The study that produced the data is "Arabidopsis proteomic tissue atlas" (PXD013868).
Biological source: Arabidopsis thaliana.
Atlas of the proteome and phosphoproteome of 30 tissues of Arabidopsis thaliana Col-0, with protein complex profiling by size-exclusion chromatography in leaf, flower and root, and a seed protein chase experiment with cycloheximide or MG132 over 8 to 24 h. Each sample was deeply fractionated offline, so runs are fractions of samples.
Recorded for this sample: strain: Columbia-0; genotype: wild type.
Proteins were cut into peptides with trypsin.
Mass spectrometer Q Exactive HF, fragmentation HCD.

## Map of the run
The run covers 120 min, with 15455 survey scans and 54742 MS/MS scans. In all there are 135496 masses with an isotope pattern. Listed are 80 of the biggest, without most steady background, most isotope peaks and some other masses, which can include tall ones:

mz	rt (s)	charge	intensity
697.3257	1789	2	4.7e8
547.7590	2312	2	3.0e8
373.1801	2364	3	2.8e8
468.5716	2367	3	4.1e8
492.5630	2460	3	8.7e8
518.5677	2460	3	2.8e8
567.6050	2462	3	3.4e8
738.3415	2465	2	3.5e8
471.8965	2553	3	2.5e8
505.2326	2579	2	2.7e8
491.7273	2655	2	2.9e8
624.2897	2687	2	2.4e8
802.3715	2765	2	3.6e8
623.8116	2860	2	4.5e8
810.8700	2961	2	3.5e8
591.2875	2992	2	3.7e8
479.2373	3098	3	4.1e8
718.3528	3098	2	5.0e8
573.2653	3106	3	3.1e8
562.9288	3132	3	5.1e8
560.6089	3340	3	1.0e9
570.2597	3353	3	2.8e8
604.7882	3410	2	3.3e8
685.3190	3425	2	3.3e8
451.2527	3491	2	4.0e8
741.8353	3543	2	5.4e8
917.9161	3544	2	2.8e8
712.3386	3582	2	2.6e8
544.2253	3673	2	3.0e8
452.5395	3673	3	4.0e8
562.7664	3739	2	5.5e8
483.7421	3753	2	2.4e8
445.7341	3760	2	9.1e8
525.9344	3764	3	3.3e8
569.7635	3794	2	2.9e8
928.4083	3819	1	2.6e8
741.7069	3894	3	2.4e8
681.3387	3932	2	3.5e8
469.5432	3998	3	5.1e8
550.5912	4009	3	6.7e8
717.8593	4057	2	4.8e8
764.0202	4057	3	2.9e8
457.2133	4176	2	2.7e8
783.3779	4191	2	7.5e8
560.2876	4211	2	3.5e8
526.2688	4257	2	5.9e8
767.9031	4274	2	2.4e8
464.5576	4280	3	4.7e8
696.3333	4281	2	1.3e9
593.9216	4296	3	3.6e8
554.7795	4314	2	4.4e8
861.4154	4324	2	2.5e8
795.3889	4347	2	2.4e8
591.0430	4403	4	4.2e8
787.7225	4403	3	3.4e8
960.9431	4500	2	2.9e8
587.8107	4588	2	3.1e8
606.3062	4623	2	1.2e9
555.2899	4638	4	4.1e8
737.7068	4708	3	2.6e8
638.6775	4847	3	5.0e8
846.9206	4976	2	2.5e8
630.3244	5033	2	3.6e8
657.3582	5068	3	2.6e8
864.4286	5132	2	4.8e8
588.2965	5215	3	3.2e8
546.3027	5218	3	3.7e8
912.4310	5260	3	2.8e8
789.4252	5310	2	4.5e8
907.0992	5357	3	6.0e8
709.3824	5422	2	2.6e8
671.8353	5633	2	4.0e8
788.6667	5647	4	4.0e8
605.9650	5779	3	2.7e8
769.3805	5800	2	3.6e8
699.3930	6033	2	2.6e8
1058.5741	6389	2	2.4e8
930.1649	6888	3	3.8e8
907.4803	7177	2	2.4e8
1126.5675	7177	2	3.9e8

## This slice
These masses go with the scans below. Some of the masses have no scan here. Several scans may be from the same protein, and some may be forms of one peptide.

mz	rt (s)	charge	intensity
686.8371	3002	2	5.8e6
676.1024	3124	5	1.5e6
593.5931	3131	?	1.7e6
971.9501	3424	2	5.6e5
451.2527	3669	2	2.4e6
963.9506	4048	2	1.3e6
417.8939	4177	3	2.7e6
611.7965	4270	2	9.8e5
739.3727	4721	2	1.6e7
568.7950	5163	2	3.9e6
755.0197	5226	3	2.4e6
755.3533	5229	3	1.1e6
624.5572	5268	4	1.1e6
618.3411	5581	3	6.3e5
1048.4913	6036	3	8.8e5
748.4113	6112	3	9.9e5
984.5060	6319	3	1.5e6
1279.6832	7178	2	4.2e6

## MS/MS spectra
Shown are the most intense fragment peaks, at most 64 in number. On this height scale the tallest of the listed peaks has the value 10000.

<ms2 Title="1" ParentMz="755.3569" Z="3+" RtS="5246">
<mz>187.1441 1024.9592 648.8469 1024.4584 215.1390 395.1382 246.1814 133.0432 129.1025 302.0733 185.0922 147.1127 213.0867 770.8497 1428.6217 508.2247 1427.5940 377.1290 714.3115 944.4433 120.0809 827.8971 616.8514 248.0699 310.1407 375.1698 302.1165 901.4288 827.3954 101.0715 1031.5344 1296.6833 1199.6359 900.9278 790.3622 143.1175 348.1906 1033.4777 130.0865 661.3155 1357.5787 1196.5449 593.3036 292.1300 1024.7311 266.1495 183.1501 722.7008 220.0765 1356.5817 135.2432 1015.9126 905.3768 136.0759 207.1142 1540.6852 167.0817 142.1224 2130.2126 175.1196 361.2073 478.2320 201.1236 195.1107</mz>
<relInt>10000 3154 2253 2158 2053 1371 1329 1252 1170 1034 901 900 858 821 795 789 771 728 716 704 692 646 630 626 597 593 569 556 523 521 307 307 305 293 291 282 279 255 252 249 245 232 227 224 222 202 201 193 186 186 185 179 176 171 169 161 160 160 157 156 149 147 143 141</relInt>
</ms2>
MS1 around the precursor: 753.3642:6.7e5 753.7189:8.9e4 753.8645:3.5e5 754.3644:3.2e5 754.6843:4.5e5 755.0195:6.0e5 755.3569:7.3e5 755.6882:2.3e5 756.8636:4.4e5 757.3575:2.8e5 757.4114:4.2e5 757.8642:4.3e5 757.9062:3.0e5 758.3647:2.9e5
Marked peaks: 147.1127 [y1], 246.1814 [y2], 361.2073 [y3], 661.3155 [y6], 790.3622 [y7], 905.3768 [y8], 1033.4777 [y9], 1196.5449 [y10], 1356.5817 [y11], 1427.5940 [y12], 714.3115 [y12^2+], 1540.6852 [y13], 770.8497 [y13^2+], 827.3954 [y14^2+], 900.9278 [y15^2+], 944.4433 [y16^2+], 1024.4584 [y17^2+], 215.1390 [b2], 375.1698 [b3], 129.1025 [y1-18], 130.0865 [y1-17], 187.1441 [a2], 220.0765 [internal-C[Carbamidomethyl]S-28], 248.0699 [internal-C[Carbamidomethyl]S], 348.1906 [internal-SFL], 377.1290 [internal-C[Carbamidomethyl]SF-18], 395.1382 [internal-C[Carbamidomethyl]SF], 508.2247 [internal-IC[Carbamidomethyl]SF], 120.0809 [imm(F)], 133.0432 [imm(C(cam))], 136.0759 [imm(Y)], 827.8971 [y14^2+ M+1], 901.4288 [y15^2+ M+1], 1024.9592 [y17^2+ M+1], 1357.5787 [y11 M+1]
Candidates: {"TIC[Carbamidomethyl]SFLIAC[Carbamidomethyl]YKDEGNEDVK via the M+2 peak": 0.99}
Source protein: Protein ILITYHIA (ILA, F4I893)

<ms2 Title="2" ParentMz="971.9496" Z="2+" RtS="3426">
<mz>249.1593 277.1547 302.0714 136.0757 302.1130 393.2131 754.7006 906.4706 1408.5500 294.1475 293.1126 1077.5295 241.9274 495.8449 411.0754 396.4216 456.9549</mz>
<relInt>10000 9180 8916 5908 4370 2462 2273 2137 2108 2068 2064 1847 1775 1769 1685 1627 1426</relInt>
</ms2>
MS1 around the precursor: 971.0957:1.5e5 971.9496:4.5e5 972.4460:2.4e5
Marked peaks: 294.1475 [y2], 393.2131 [y3], 906.4706 [y8], 277.1547 [b2], 249.1593 [a2], 136.0757 [imm(Y)]
Candidates: {"IYINC[Carbamidomethyl]EEDGVTQQVM[Oxidation]K": 0.90}
Source protein: F-box protein At3g03040 (At3g03040, Q9LDJ9)

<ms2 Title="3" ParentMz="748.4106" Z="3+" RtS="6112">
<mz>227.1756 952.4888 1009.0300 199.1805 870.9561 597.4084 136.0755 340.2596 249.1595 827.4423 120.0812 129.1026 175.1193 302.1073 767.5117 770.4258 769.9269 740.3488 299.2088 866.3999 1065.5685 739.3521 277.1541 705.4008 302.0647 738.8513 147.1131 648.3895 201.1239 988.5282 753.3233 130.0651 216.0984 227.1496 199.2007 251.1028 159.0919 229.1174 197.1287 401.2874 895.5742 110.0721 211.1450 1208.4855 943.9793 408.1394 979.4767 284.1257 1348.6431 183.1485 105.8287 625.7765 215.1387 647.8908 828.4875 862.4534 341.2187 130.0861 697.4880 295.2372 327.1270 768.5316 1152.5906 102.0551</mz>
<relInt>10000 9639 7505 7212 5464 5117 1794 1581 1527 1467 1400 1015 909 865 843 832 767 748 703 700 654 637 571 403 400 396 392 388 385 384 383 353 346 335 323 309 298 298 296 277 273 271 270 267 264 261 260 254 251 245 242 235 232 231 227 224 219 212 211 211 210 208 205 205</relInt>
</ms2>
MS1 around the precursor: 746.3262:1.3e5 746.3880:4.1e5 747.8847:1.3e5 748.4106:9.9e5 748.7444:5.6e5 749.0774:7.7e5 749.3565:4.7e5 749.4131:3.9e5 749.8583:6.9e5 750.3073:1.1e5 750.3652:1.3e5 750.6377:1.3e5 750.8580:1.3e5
Marked peaks: 175.1193 [y1], 401.2874 [y3], 597.4084 [y5], 299.2088 [y5^2+], 767.5117 [y7], 895.5742 [y8], 647.8908 [y11^2+], 705.4008 [y12^2+], 769.9269 [y13^2+], 827.4423 [y14^2+], 870.9561 [y15^2+], 952.4888 [y16^2+], 1009.0300 [y17^2+], 1065.5685 [y18^2+], 227.1756 [b2], 340.2596 [b3], 1348.6431 [b11], 943.9793 [y16-17^2+], 199.1805 [a2], 197.1287 [internal-VP], 249.1595 [internal-IY-28], 251.1028 [internal-YS], 277.1541 [internal-IY], 102.0551 [imm(E)], 136.0755 [imm(Y)], 159.0919 [imm(W)], 770.4258 [y13^2+ M+1]
Candidates: {"LLIYSDEDRGWQAVPVLLR": 0.99}
Source protein: F-box protein At3g03040 (At3g03040, Q9LDJ9)

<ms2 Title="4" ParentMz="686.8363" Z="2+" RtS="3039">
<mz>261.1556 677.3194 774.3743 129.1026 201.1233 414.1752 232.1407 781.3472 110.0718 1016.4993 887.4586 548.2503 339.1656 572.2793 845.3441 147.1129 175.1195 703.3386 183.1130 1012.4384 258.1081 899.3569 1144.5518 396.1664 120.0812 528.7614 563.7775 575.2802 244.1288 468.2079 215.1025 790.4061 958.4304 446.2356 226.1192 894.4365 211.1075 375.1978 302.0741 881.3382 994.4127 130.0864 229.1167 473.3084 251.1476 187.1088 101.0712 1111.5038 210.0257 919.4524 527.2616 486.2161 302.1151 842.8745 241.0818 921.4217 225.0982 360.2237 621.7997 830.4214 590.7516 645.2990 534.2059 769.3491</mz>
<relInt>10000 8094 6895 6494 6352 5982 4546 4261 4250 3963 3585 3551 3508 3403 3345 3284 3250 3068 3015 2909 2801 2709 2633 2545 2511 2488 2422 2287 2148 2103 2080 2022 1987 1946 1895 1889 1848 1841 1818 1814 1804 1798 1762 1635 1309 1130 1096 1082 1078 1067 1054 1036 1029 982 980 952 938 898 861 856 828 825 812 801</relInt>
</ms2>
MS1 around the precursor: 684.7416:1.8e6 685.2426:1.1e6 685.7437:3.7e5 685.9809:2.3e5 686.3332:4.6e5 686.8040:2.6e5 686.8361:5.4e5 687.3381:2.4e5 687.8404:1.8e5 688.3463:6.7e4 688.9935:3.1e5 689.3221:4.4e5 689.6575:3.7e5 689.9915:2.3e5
Marked peaks: 175.1195 [y1], 375.1978 [y3], 446.2356 [y4], 575.2802 [y5], 703.3386 [y6], 774.3743 [y7], 887.4586 [y8], 1016.4993 [y9], 1144.5518 [y10], 229.1167 [b2], 486.2161 [b4], 563.7775 [y10-18^2+], 211.1075 [b2-18], 339.1656 [b3-18], 468.2079 [b4-18], 201.1233 [a2], 101.0712 [imm(Q)]
Candidates: {"EVQELAQEAAER": 0.99}
Source protein: Protein ILITYHIA (ILA, F4I893)

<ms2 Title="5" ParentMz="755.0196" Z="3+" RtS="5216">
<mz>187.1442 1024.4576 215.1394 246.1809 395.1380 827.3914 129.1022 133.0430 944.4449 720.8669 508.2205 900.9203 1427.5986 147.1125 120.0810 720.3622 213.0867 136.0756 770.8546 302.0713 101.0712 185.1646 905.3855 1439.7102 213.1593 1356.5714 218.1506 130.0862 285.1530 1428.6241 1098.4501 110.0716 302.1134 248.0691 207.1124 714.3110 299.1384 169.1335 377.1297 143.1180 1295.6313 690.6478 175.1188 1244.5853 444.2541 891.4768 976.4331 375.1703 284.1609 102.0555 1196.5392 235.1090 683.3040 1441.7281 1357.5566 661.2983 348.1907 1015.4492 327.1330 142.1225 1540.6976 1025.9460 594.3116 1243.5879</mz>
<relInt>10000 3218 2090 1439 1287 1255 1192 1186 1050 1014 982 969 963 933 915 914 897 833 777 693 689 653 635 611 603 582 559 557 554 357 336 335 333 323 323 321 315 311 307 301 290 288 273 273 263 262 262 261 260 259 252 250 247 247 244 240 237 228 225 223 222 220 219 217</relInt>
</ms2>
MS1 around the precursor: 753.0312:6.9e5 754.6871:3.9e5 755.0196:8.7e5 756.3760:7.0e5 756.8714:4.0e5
Marked peaks: 147.1125 [y1], 246.1809 [y2], 905.3855 [y8], 1196.5392 [y10], 1356.5714 [y11], 1427.5986 [y12], 714.3110 [y12^2+], 1540.6976 [y13], 770.8546 [y13^2+], 827.3914 [y14^2+], 900.9203 [y15^2+], 944.4449 [y16^2+], 1024.4576 [y17^2+], 683.3040 [y17^3+], 215.1394 [b2], 375.1703 [b3], 129.1022 [y1-18], 130.0862 [y1-17], 187.1442 [a2], 207.1124 [internal-SF-28], 235.1090 [internal-SF], 248.0691 [internal-C[Carbamidomethyl]S], 348.1907 [internal-SFL], 377.1297 [internal-C[Carbamidomethyl]SF-18], 395.1380 [internal-C[Carbamidomethyl]SF], 508.2205 [internal-IC[Carbamidomethyl]SF], 102.0555 [imm(E)], 120.0810 [imm(F)], 133.0430 [imm(C(cam))], 136.0756 [imm(Y)]
Candidates: {"TIC[Carbamidomethyl]SFLIAC[Carbamidomethyl]YKDEGNEDVK via the M+1 peak": 0.99}
Source protein: Protein ILITYHIA (ILA, F4I893)

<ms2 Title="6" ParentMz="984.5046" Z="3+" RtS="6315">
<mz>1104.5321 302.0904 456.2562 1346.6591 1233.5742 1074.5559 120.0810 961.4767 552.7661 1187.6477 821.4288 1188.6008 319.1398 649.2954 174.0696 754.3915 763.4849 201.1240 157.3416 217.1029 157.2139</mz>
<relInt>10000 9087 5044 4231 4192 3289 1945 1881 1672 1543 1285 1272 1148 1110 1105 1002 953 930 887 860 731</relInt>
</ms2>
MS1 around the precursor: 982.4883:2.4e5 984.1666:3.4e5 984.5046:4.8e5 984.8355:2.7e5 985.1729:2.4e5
Marked peaks: 456.2562 [y4], 1104.5321 [y10], 552.7661 [y10^2+], 1233.5742 [y11], 1346.6591 [y12], 649.2954 [b6], 961.4767 [b9], 1074.5559 [b10], 1187.6477 [b11], 1188.6008 [b22-18^2+], 201.1240 [a2], 319.1398 [internal-FNG], 120.0810 [imm(F)]
Candidates: {"EVPHADQLAIIFNGVIEPGETYTPPSR via the M+1 peak": 0.80, "EVPHADQLAIIFN[Deamidated]GVIEPGETYTPPSR": 0.10}
The 1 Da shift has two readings: isotope or deamidation.
Source protein: L10-interacting MYB domain-containing protein (LIMYB, Q9FFJ8)

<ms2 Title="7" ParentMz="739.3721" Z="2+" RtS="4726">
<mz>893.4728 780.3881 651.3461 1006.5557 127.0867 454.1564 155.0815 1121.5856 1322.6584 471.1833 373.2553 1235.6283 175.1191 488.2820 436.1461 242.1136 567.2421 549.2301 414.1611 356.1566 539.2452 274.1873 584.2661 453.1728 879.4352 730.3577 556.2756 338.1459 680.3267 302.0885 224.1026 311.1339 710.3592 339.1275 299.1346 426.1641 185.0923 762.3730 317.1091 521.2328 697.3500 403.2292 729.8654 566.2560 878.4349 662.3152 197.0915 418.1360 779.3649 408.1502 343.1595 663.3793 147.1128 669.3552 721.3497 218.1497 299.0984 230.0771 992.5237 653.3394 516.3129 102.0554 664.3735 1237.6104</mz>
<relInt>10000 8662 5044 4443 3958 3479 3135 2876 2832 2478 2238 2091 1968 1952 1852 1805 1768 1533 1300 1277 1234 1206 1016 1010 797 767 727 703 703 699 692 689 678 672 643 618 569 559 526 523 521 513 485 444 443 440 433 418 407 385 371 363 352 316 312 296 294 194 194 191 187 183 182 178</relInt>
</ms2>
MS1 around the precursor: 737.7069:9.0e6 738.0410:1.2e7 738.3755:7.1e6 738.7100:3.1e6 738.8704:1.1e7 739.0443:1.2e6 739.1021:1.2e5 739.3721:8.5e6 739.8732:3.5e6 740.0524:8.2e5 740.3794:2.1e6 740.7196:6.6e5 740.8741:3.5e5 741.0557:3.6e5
Marked peaks: 175.1191 [y1], 274.1873 [y2], 373.2553 [y3], 488.2820 [y4], 651.3461 [y5], 780.3881 [y6], 893.4728 [y7], 1006.5557 [y8], 1121.5856 [y9], 1235.6283 [y10], 1322.6584 [y11], 710.3592 [y12^2+], 155.0815 [b2], 242.1136 [b3], 356.1566 [b4], 471.1833 [b5], 584.2661 [b6], 697.3500 [b7], 762.3730 [y6-18], 224.1026 [b3-18], 338.1459 [b4-18], 339.1275 [b4-17], 453.1728 [b5-18], 454.1564 [b5-17], 566.2560 [b6-18], 567.2421 [b6-17], 680.3267 [b7-17], 127.0867 [a2], 556.2756 [a6], 669.3552 [a7], 729.8654 [precursor-18^2+], 730.3577 [precursor-17^2+], 185.0923 [internal-PS], 230.0771 [internal-ND], 299.0984 [internal-SND-18], 299.1346 [internal-PSN], 317.1091 [internal-SND], 343.1595 [internal-NDL], 414.1611 [internal-PSND], 102.0554 [imm(E)]
Candidates: {"GPSNDLLEYDVVR via the M+1 peak": 0.99}
Source protein: F-box protein At3g03040 (At3g03040, Q9LDJ9)

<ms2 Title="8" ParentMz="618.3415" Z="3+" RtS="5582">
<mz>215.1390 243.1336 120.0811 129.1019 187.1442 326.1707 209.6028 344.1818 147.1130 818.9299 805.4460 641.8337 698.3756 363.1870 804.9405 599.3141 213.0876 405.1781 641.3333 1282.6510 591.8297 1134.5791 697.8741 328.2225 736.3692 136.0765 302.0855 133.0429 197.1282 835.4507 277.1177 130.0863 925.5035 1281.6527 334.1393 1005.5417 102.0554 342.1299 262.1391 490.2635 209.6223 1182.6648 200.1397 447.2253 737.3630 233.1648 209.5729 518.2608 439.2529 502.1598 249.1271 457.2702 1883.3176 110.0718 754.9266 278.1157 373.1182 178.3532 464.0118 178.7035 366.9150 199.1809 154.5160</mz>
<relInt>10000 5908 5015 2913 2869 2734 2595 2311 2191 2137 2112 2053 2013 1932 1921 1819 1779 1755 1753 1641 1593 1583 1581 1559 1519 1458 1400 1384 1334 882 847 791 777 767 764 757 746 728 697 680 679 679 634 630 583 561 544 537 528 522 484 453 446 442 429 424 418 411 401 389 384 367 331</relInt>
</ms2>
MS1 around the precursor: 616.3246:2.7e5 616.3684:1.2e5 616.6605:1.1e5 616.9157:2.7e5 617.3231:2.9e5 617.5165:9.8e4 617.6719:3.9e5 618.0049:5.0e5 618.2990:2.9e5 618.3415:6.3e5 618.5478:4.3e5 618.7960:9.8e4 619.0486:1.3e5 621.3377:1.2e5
Marked peaks: 147.1130 [y1], 262.1391 [y2], 363.1870 [y3], 599.3141 [y5], 736.3692 [y6], 835.4507 [y7], 1005.5417 [y9], 1134.5791 [y10], 1281.6527 [y11], 641.3333 [y11^2+], 697.8741 [y12^2+], 804.9405 [y14^2+], 243.1336 [b2], 344.1818 [b3], 457.2702 [b4], 129.1019 [y1-18], 130.0863 [y1-17], 326.1707 [b3-18], 439.2529 [b4-18], 215.1390 [a2], 277.1177 [internal-FE], 328.2225 [internal-TLI], 334.1393 [internal-FEG], 447.2253 [internal-IFEG], 102.0554 [imm(E)], 110.0718 [imm(H)], 120.0811 [imm(F)], 641.8337 [y11^2+ M+1], 698.3756 [y12^2+ M+1], 805.4460 [y14^2+ M+1], 1282.6510 [y11 M+1]
Candidates: {"LETLIFEGIVHHVTDK via the M+2 peak": 0.99}
Source protein: F-box protein At3g03040 (At3g03040, Q9LDJ9)

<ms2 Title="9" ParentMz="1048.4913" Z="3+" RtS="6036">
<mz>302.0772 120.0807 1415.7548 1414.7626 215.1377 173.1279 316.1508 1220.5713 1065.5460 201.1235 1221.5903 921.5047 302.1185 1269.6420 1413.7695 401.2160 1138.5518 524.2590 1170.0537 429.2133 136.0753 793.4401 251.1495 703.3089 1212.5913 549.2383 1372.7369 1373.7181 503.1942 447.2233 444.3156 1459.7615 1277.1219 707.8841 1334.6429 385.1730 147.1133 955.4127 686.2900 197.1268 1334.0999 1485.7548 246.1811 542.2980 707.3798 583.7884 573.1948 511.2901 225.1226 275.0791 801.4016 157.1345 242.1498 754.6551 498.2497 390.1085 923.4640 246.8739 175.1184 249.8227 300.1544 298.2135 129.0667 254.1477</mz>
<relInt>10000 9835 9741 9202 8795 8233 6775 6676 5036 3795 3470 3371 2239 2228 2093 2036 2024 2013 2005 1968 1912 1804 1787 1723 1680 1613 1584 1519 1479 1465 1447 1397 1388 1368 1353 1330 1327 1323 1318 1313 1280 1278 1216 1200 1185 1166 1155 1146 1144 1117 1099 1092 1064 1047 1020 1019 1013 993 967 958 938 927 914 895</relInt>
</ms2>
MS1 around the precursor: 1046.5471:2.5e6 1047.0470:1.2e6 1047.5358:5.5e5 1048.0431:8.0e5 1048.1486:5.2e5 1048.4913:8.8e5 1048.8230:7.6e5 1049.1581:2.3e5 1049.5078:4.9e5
Marked peaks: 147.1133 [y1], 246.1811 [y2], 173.1279 [y3^2+], 444.3156 [y4], 793.4401 [y7], 921.5047 [y9], 1065.5460 [y11], 1269.6420 [y13], 1170.0537 [y22^2+], 1220.5713 [y23^2+], 1277.1219 [y24^2+], 201.1235 [b2], 316.1508 [b3], 703.3089 [b6], 923.4640 [y18-18^2+], 573.1948 [b5-17], 686.2900 [b6-17], 298.2135 [internal-VVV], 390.1085 [internal-DC[Carbamidomethyl]N], 503.1942 [internal-LDC[Carbamidomethyl]N], 120.0807 [imm(F)]
Candidates: {"SLDC[Carbamidomethyl]NLTSLC[Carbamidomethyl]DHIQSEGFGSGAFSDVVVK via the M+1 peak": 0.90}
Source protein: BTB/POZ domain-containing protein (DL3960W, F4JKX0)

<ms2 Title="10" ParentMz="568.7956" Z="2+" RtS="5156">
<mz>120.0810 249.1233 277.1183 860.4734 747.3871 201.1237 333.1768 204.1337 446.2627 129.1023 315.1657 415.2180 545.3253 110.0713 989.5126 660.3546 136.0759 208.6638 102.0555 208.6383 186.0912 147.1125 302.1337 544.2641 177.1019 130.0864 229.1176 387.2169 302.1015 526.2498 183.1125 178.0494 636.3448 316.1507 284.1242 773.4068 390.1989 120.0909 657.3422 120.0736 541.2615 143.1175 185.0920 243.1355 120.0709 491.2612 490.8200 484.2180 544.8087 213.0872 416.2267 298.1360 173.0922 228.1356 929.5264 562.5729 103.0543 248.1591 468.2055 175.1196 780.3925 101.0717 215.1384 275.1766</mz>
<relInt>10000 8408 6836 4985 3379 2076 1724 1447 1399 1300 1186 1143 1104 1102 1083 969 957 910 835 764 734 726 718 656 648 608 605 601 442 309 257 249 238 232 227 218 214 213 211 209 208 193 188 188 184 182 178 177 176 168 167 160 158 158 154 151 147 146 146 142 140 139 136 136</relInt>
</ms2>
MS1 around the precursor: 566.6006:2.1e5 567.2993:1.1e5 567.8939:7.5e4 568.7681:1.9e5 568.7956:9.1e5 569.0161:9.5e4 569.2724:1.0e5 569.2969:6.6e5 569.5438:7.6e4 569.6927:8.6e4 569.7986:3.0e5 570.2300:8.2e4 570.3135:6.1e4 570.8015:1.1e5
Marked peaks: 147.1125 [y1], 204.1337 [y2], 333.1768 [y3], 446.2627 [y4], 545.3253 [y5], 660.3546 [y6], 747.3871 [y7], 860.4734 [y8], 989.5126 [y9], 277.1183 [b2], 390.1989 [b3], 129.1023 [y1-18], 130.0864 [y1-17], 315.1657 [y3-18], 316.1507 [y3-17], 249.1233 [a2], 183.1125 [internal-LS-18], 201.1237 [internal-LS], 215.1384 [internal-EL-28], 243.1355 [internal-EL], 284.1242 [internal-SDV-18], 302.1337 [internal-SDV], 415.2180 [internal-LSDV], 102.0555 [imm(E)], 120.0810 [imm(F)]
Candidates: {"FELSDVIEGK": 0.99}
Source protein: Aspartate carbamoyltransferase, chloroplastic (PYRB, P49077)

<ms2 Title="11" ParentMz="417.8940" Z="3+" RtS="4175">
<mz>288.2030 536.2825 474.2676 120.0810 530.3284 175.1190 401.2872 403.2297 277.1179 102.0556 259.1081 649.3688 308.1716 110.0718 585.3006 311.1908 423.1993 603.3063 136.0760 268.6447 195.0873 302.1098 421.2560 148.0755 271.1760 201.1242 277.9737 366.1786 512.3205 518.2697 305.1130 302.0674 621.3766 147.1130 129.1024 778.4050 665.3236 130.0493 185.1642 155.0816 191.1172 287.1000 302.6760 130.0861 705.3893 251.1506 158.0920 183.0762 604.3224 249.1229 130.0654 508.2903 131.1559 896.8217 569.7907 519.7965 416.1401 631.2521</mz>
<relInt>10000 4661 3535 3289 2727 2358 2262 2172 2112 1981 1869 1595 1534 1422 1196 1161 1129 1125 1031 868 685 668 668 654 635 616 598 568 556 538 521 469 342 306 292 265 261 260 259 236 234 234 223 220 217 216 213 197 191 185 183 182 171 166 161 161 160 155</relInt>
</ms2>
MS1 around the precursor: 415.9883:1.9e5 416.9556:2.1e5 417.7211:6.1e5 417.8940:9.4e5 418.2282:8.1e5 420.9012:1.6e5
Marked peaks: 175.1190 [y1], 288.2030 [y2], 403.2297 [y3], 474.2676 [y4], 603.3063 [y5], 569.7907 [y10^2+], 308.1716 [b3], 421.2560 [b4], 536.2825 [b5], 268.6447 [b5^2+], 649.3688 [b6], 778.4050 [b7], 158.0920 [y1-17], 271.1760 [y2-17], 585.3006 [y5-18], 518.2697 [b5-18], 508.2903 [a5], 195.0873 [internal-GH], 251.1506 [internal-HL], 366.1786 [internal-HLD], 423.1993 [internal-GHLD], 102.0556 [imm(E)], 110.0718 [imm(H)]
Candidates: {"LGHLDIEADLR": 0.99}
Source protein: BTB/POZ domain-containing protein (DL3960W, F4JKX0)

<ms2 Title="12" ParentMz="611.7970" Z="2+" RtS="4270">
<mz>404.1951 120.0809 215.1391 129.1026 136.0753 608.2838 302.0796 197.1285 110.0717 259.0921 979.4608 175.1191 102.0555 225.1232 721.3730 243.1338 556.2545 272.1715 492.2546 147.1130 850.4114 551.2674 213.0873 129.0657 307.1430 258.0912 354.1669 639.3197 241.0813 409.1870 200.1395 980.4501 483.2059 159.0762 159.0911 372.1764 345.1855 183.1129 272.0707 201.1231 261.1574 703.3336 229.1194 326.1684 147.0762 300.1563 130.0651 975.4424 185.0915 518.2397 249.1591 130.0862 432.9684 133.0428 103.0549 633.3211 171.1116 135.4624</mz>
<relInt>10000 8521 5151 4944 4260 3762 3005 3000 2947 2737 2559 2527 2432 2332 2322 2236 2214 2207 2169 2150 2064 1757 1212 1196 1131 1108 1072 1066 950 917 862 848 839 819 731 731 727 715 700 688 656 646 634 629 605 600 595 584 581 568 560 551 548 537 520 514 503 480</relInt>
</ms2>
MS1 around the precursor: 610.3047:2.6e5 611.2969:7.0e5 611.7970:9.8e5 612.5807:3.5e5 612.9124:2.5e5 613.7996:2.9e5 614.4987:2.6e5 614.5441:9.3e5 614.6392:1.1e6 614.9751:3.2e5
Marked peaks: 147.1130 [y1], 307.1430 [y2], 404.1951 [y3], 551.2674 [y4], 608.2838 [y5], 721.3730 [y6], 850.4114 [y7], 979.4608 [y8], 243.1338 [b2], 372.1764 [b3], 129.1026 [y1-18], 130.0862 [y1-17], 225.1232 [b2-18], 354.1669 [b3-18], 483.2059 [b4-18], 102.0555 [a1], 215.1391 [a2], 171.1116 [internal-LG], 241.0813 [internal-EE-18], 258.0912 [internal-PC[Carbamidomethyl]], 259.0921 [internal-EE], 300.1563 [internal-ELG], 120.0809 [imm(F)], 133.0428 [imm(C(cam))]
Candidates: {"ELEELGFPC[Carbamidomethyl]K via the M+1 peak": 0.99}
Source protein: BTB/POZ domain-containing protein (DL3960W, F4JKX0)

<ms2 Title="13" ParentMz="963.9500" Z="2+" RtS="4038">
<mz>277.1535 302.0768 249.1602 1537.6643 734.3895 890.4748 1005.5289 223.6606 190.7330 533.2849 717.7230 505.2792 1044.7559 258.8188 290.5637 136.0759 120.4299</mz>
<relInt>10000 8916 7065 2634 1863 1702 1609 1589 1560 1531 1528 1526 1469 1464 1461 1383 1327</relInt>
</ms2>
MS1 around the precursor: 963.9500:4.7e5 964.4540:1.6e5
Marked peaks: 505.2792 [y4], 734.3895 [y6], 890.4748 [y8], 1537.6643 [y13], 277.1535 [b2], 249.1602 [a2], 136.0759 [imm(Y)]
Candidates: {"IYINC[Carbamidomethyl]EEDGVTQQVMK": 0.90}
Source protein: F-box protein At3g03040 (At3g03040, Q9LDJ9)

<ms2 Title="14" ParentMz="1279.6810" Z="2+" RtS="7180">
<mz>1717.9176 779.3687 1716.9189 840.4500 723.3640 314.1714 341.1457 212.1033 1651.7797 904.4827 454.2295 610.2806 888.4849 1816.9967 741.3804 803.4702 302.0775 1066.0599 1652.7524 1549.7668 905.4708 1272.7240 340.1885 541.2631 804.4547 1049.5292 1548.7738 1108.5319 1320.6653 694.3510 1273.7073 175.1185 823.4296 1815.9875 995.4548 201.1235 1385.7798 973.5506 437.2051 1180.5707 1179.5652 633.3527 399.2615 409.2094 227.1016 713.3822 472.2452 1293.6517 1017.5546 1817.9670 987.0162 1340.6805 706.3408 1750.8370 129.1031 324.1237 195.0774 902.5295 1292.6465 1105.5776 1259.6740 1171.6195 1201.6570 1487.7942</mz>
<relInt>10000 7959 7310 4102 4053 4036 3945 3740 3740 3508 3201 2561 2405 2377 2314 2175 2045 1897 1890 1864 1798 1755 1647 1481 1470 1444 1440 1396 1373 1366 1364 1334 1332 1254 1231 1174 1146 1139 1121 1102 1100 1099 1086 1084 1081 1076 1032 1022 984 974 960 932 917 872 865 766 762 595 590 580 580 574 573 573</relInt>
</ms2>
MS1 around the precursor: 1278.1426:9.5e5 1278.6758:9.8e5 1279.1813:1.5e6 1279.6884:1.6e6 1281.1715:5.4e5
Marked peaks: 175.1185 [y1], 779.3687 [y6], 995.4548 [y8], 1108.5319 [y9], 1179.5652 [y10], 1292.6465 [y11], 1716.9189 [y15], 1815.9875 [y16], 212.1033 [b2], 341.1457 [b3], 454.2295 [b4], 541.2631 [b5], 741.3804 [b7], 840.4500 [b8], 195.0774 [b2-17], 324.1237 [b3-17], 437.2051 [b4-17], 610.2806 [b6-18], 723.3640 [b7-18], 823.4296 [b8-17], 713.3822 [a7], 201.1235 [internal-IS], 227.1016 [internal-PE], 340.1885 [internal-PEI], 399.2615 [internal-LALT], 1180.5707 [y10 M+1], 1293.6517 [y11 M+1], 1717.9176 [y15 M+1], 1816.9967 [y16 M+1]
Candidates: {"NPEISSLVPTLLLALTDPNEYTR via the M+2 peak": 0.99}
Source protein: Protein ILITYHIA (ILA, F4I893)

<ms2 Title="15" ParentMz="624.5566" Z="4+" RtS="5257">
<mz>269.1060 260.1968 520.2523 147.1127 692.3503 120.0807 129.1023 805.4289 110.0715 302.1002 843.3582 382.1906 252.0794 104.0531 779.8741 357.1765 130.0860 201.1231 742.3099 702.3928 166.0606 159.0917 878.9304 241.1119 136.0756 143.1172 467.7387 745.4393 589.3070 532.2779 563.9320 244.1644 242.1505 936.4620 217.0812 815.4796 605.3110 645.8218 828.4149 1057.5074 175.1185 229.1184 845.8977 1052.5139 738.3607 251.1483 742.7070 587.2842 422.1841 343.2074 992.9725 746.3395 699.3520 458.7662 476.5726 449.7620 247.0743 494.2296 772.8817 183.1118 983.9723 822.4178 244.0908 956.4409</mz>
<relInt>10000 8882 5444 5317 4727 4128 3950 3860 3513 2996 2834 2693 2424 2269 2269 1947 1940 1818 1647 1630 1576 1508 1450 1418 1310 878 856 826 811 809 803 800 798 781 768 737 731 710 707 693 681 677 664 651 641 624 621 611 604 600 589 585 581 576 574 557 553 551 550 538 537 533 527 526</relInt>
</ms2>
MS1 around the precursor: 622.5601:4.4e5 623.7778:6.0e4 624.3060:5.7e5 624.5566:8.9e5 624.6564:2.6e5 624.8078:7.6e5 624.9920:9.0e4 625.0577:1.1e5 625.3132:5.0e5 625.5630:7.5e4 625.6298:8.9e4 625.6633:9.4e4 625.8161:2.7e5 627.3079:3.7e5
Marked peaks: 147.1127 [y1], 260.1968 [y2], 605.3110 [y5], 692.3503 [y6], 805.4289 [y7], 936.4620 [y8], 878.9304 [y15^2+], 742.7070 [y19^3+], 269.1060 [b2], 382.1906 [b3], 738.3607 [b6], 779.8741 [b13^2+], 520.2523 [b13^3+], 563.9320 [b14^3+], 129.1023 [y1-18], 130.0860 [y1-17], 983.9723 [y17-18^2+], 241.1119 [a2], 183.1118 [internal-LS-18], 201.1231 [internal-LS], 217.0812 [internal-SE], 229.1184 [internal-DL], 242.1505 [internal-LQ], 244.0908 [internal-QD], 247.0743 [internal-DM], 251.1483 [internal-HL], 357.1765 [internal-LQD], 104.0531 [imm(M)], 110.0715 [imm(H)]
Candidates: {"MHLQDLPDRLSHDMLSETDIK via the M+1 peak": 0.99}
Source protein: Protein ILITYHIA (ILA, F4I893)

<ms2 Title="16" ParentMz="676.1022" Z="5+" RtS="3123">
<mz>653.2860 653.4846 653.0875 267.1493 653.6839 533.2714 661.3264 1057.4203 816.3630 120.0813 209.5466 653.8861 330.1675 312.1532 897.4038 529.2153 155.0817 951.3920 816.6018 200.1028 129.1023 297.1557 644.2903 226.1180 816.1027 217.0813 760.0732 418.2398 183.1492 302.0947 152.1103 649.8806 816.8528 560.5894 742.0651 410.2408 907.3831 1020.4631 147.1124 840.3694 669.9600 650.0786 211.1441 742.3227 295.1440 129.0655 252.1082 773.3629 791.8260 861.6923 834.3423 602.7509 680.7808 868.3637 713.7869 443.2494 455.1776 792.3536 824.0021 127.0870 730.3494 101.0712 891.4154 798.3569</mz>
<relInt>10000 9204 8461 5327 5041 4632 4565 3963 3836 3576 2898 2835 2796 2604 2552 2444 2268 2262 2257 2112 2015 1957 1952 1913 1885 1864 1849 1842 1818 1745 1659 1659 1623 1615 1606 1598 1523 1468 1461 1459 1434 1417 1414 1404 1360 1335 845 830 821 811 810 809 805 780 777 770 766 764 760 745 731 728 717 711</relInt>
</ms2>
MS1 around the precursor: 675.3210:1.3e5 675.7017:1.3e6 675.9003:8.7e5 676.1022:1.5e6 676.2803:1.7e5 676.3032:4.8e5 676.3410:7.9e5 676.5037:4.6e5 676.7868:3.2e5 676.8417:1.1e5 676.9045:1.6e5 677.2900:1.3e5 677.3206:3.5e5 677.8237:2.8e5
Marked peaks: 147.1124 [y1], 152.1103 [y2^2+], 418.2398 [y3], 533.2714 [y4], 661.3264 [y5], 560.5894 [y14^3+], 951.3920 [y24^3+], 653.0875 [y29^5+], 211.1441 [b2], 410.2408 [b5], 129.1023 [y1-18], 644.2903 [y5-17], 183.1492 [a2], 101.0712 [imm(Q)], 653.2860 [y29^5+ M+1], 653.4846 [y29^5+ M+2], 653.6839 [y29^5+ M+3]
Candidates: {"IPGAAIDQNC[Carbamidomethyl]HQMGSDTDRDEMGTLQDDRK via the M+2 peak": 0.80, "IPGAAIDQN[Deamidated]C[Carbamidomethyl]HQMGSDTDRDEMGTLQDDRK via the M+1 peak": 0.05, "something else": 0.15}
The 1 Da shift has two readings: isotope or deamidation.
Source protein: DNA-(apurinic or apyrimidinic site) endonuclease, chloroplastic (ARP, P45951)

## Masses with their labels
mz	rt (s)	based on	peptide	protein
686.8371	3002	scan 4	EVQELAQEAAER	ILA
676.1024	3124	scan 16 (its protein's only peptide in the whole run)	IPGAAIDQNC[Carbamidomethyl]HQMGSDTDRDEMGTLQDDRK via the M+2 peak (uncertain)	ARP (rests on one peptide)
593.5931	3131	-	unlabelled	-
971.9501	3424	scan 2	IYINC[Carbamidomethyl]EEDGVTQQVM[Oxidation]K	At3g03040
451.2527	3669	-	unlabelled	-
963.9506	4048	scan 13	IYINC[Carbamidomethyl]EEDGVTQQVMK	At3g03040
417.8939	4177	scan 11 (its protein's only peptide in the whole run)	LGHLDIEADLR	BTB/POZ domain-containing protein (F4JKX0) (rests on one peptide)
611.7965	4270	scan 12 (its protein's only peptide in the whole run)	ELEELGFPC[Carbamidomethyl]K via the M+1 peak	BTB/POZ domain-containing protein (F4JKX0) (rests on one peptide)
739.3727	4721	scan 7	GPSNDLLEYDVVR via the M+1 peak	At3g03040
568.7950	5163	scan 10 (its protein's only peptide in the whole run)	FELSDVIEGK	PYRB (rests on one peptide)
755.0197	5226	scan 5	TIC[Carbamidomethyl]SFLIAC[Carbamidomethyl]YKDEGNEDVK via the M+1 peak	ILA
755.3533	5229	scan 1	TIC[Carbamidomethyl]SFLIAC[Carbamidomethyl]YKDEGNEDVK via the M+2 peak	ILA
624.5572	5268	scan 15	MHLQDLPDRLSHDMLSETDIK via the M+1 peak	ILA
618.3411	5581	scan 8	LETLIFEGIVHHVTDK via the M+2 peak	At3g03040
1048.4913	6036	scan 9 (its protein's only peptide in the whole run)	SLDC[Carbamidomethyl]NLTSLC[Carbamidomethyl]DHIQSEGFGSGAFSDVVVK via the M+1 peak	BTB/POZ domain-containing protein (F4JKX0) (rests on one peptide)
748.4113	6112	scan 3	LLIYSDEDRGWQAVPVLLR	At3g03040
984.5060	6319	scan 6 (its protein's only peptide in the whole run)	EVPHADQLAIIFNGVIEPGETYTPPSR via the M+1 peak (uncertain)	LIMYB (rests on one peptide)
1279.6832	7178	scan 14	NPEISSLVPTLLLALTDPNEYTR via the M+2 peak	ILA

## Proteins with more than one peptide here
- Scans 1, 4, 5, 14 and 15: 4 peptides of Protein ILITYHIA (ILA, F4I893). These scans cover residues 491-509, 854-874, 1600-1622 and 2157-2168 of its 2696 residues.
- Scans 2, 3, 7, 8 and 13: 4 peptides of F-box protein At3g03040 (At3g03040, Q9LDJ9). These scans cover residues 273-285, 329-347, 352-367 and 422-437 of its 472 residues.
- Scans 9, 11 and 12: 3 peptides of BTB/POZ domain-containing protein (DL3960W, F4JKX0). These scans cover residues 52-80, 301-311 and 469-478 of its 836 residues.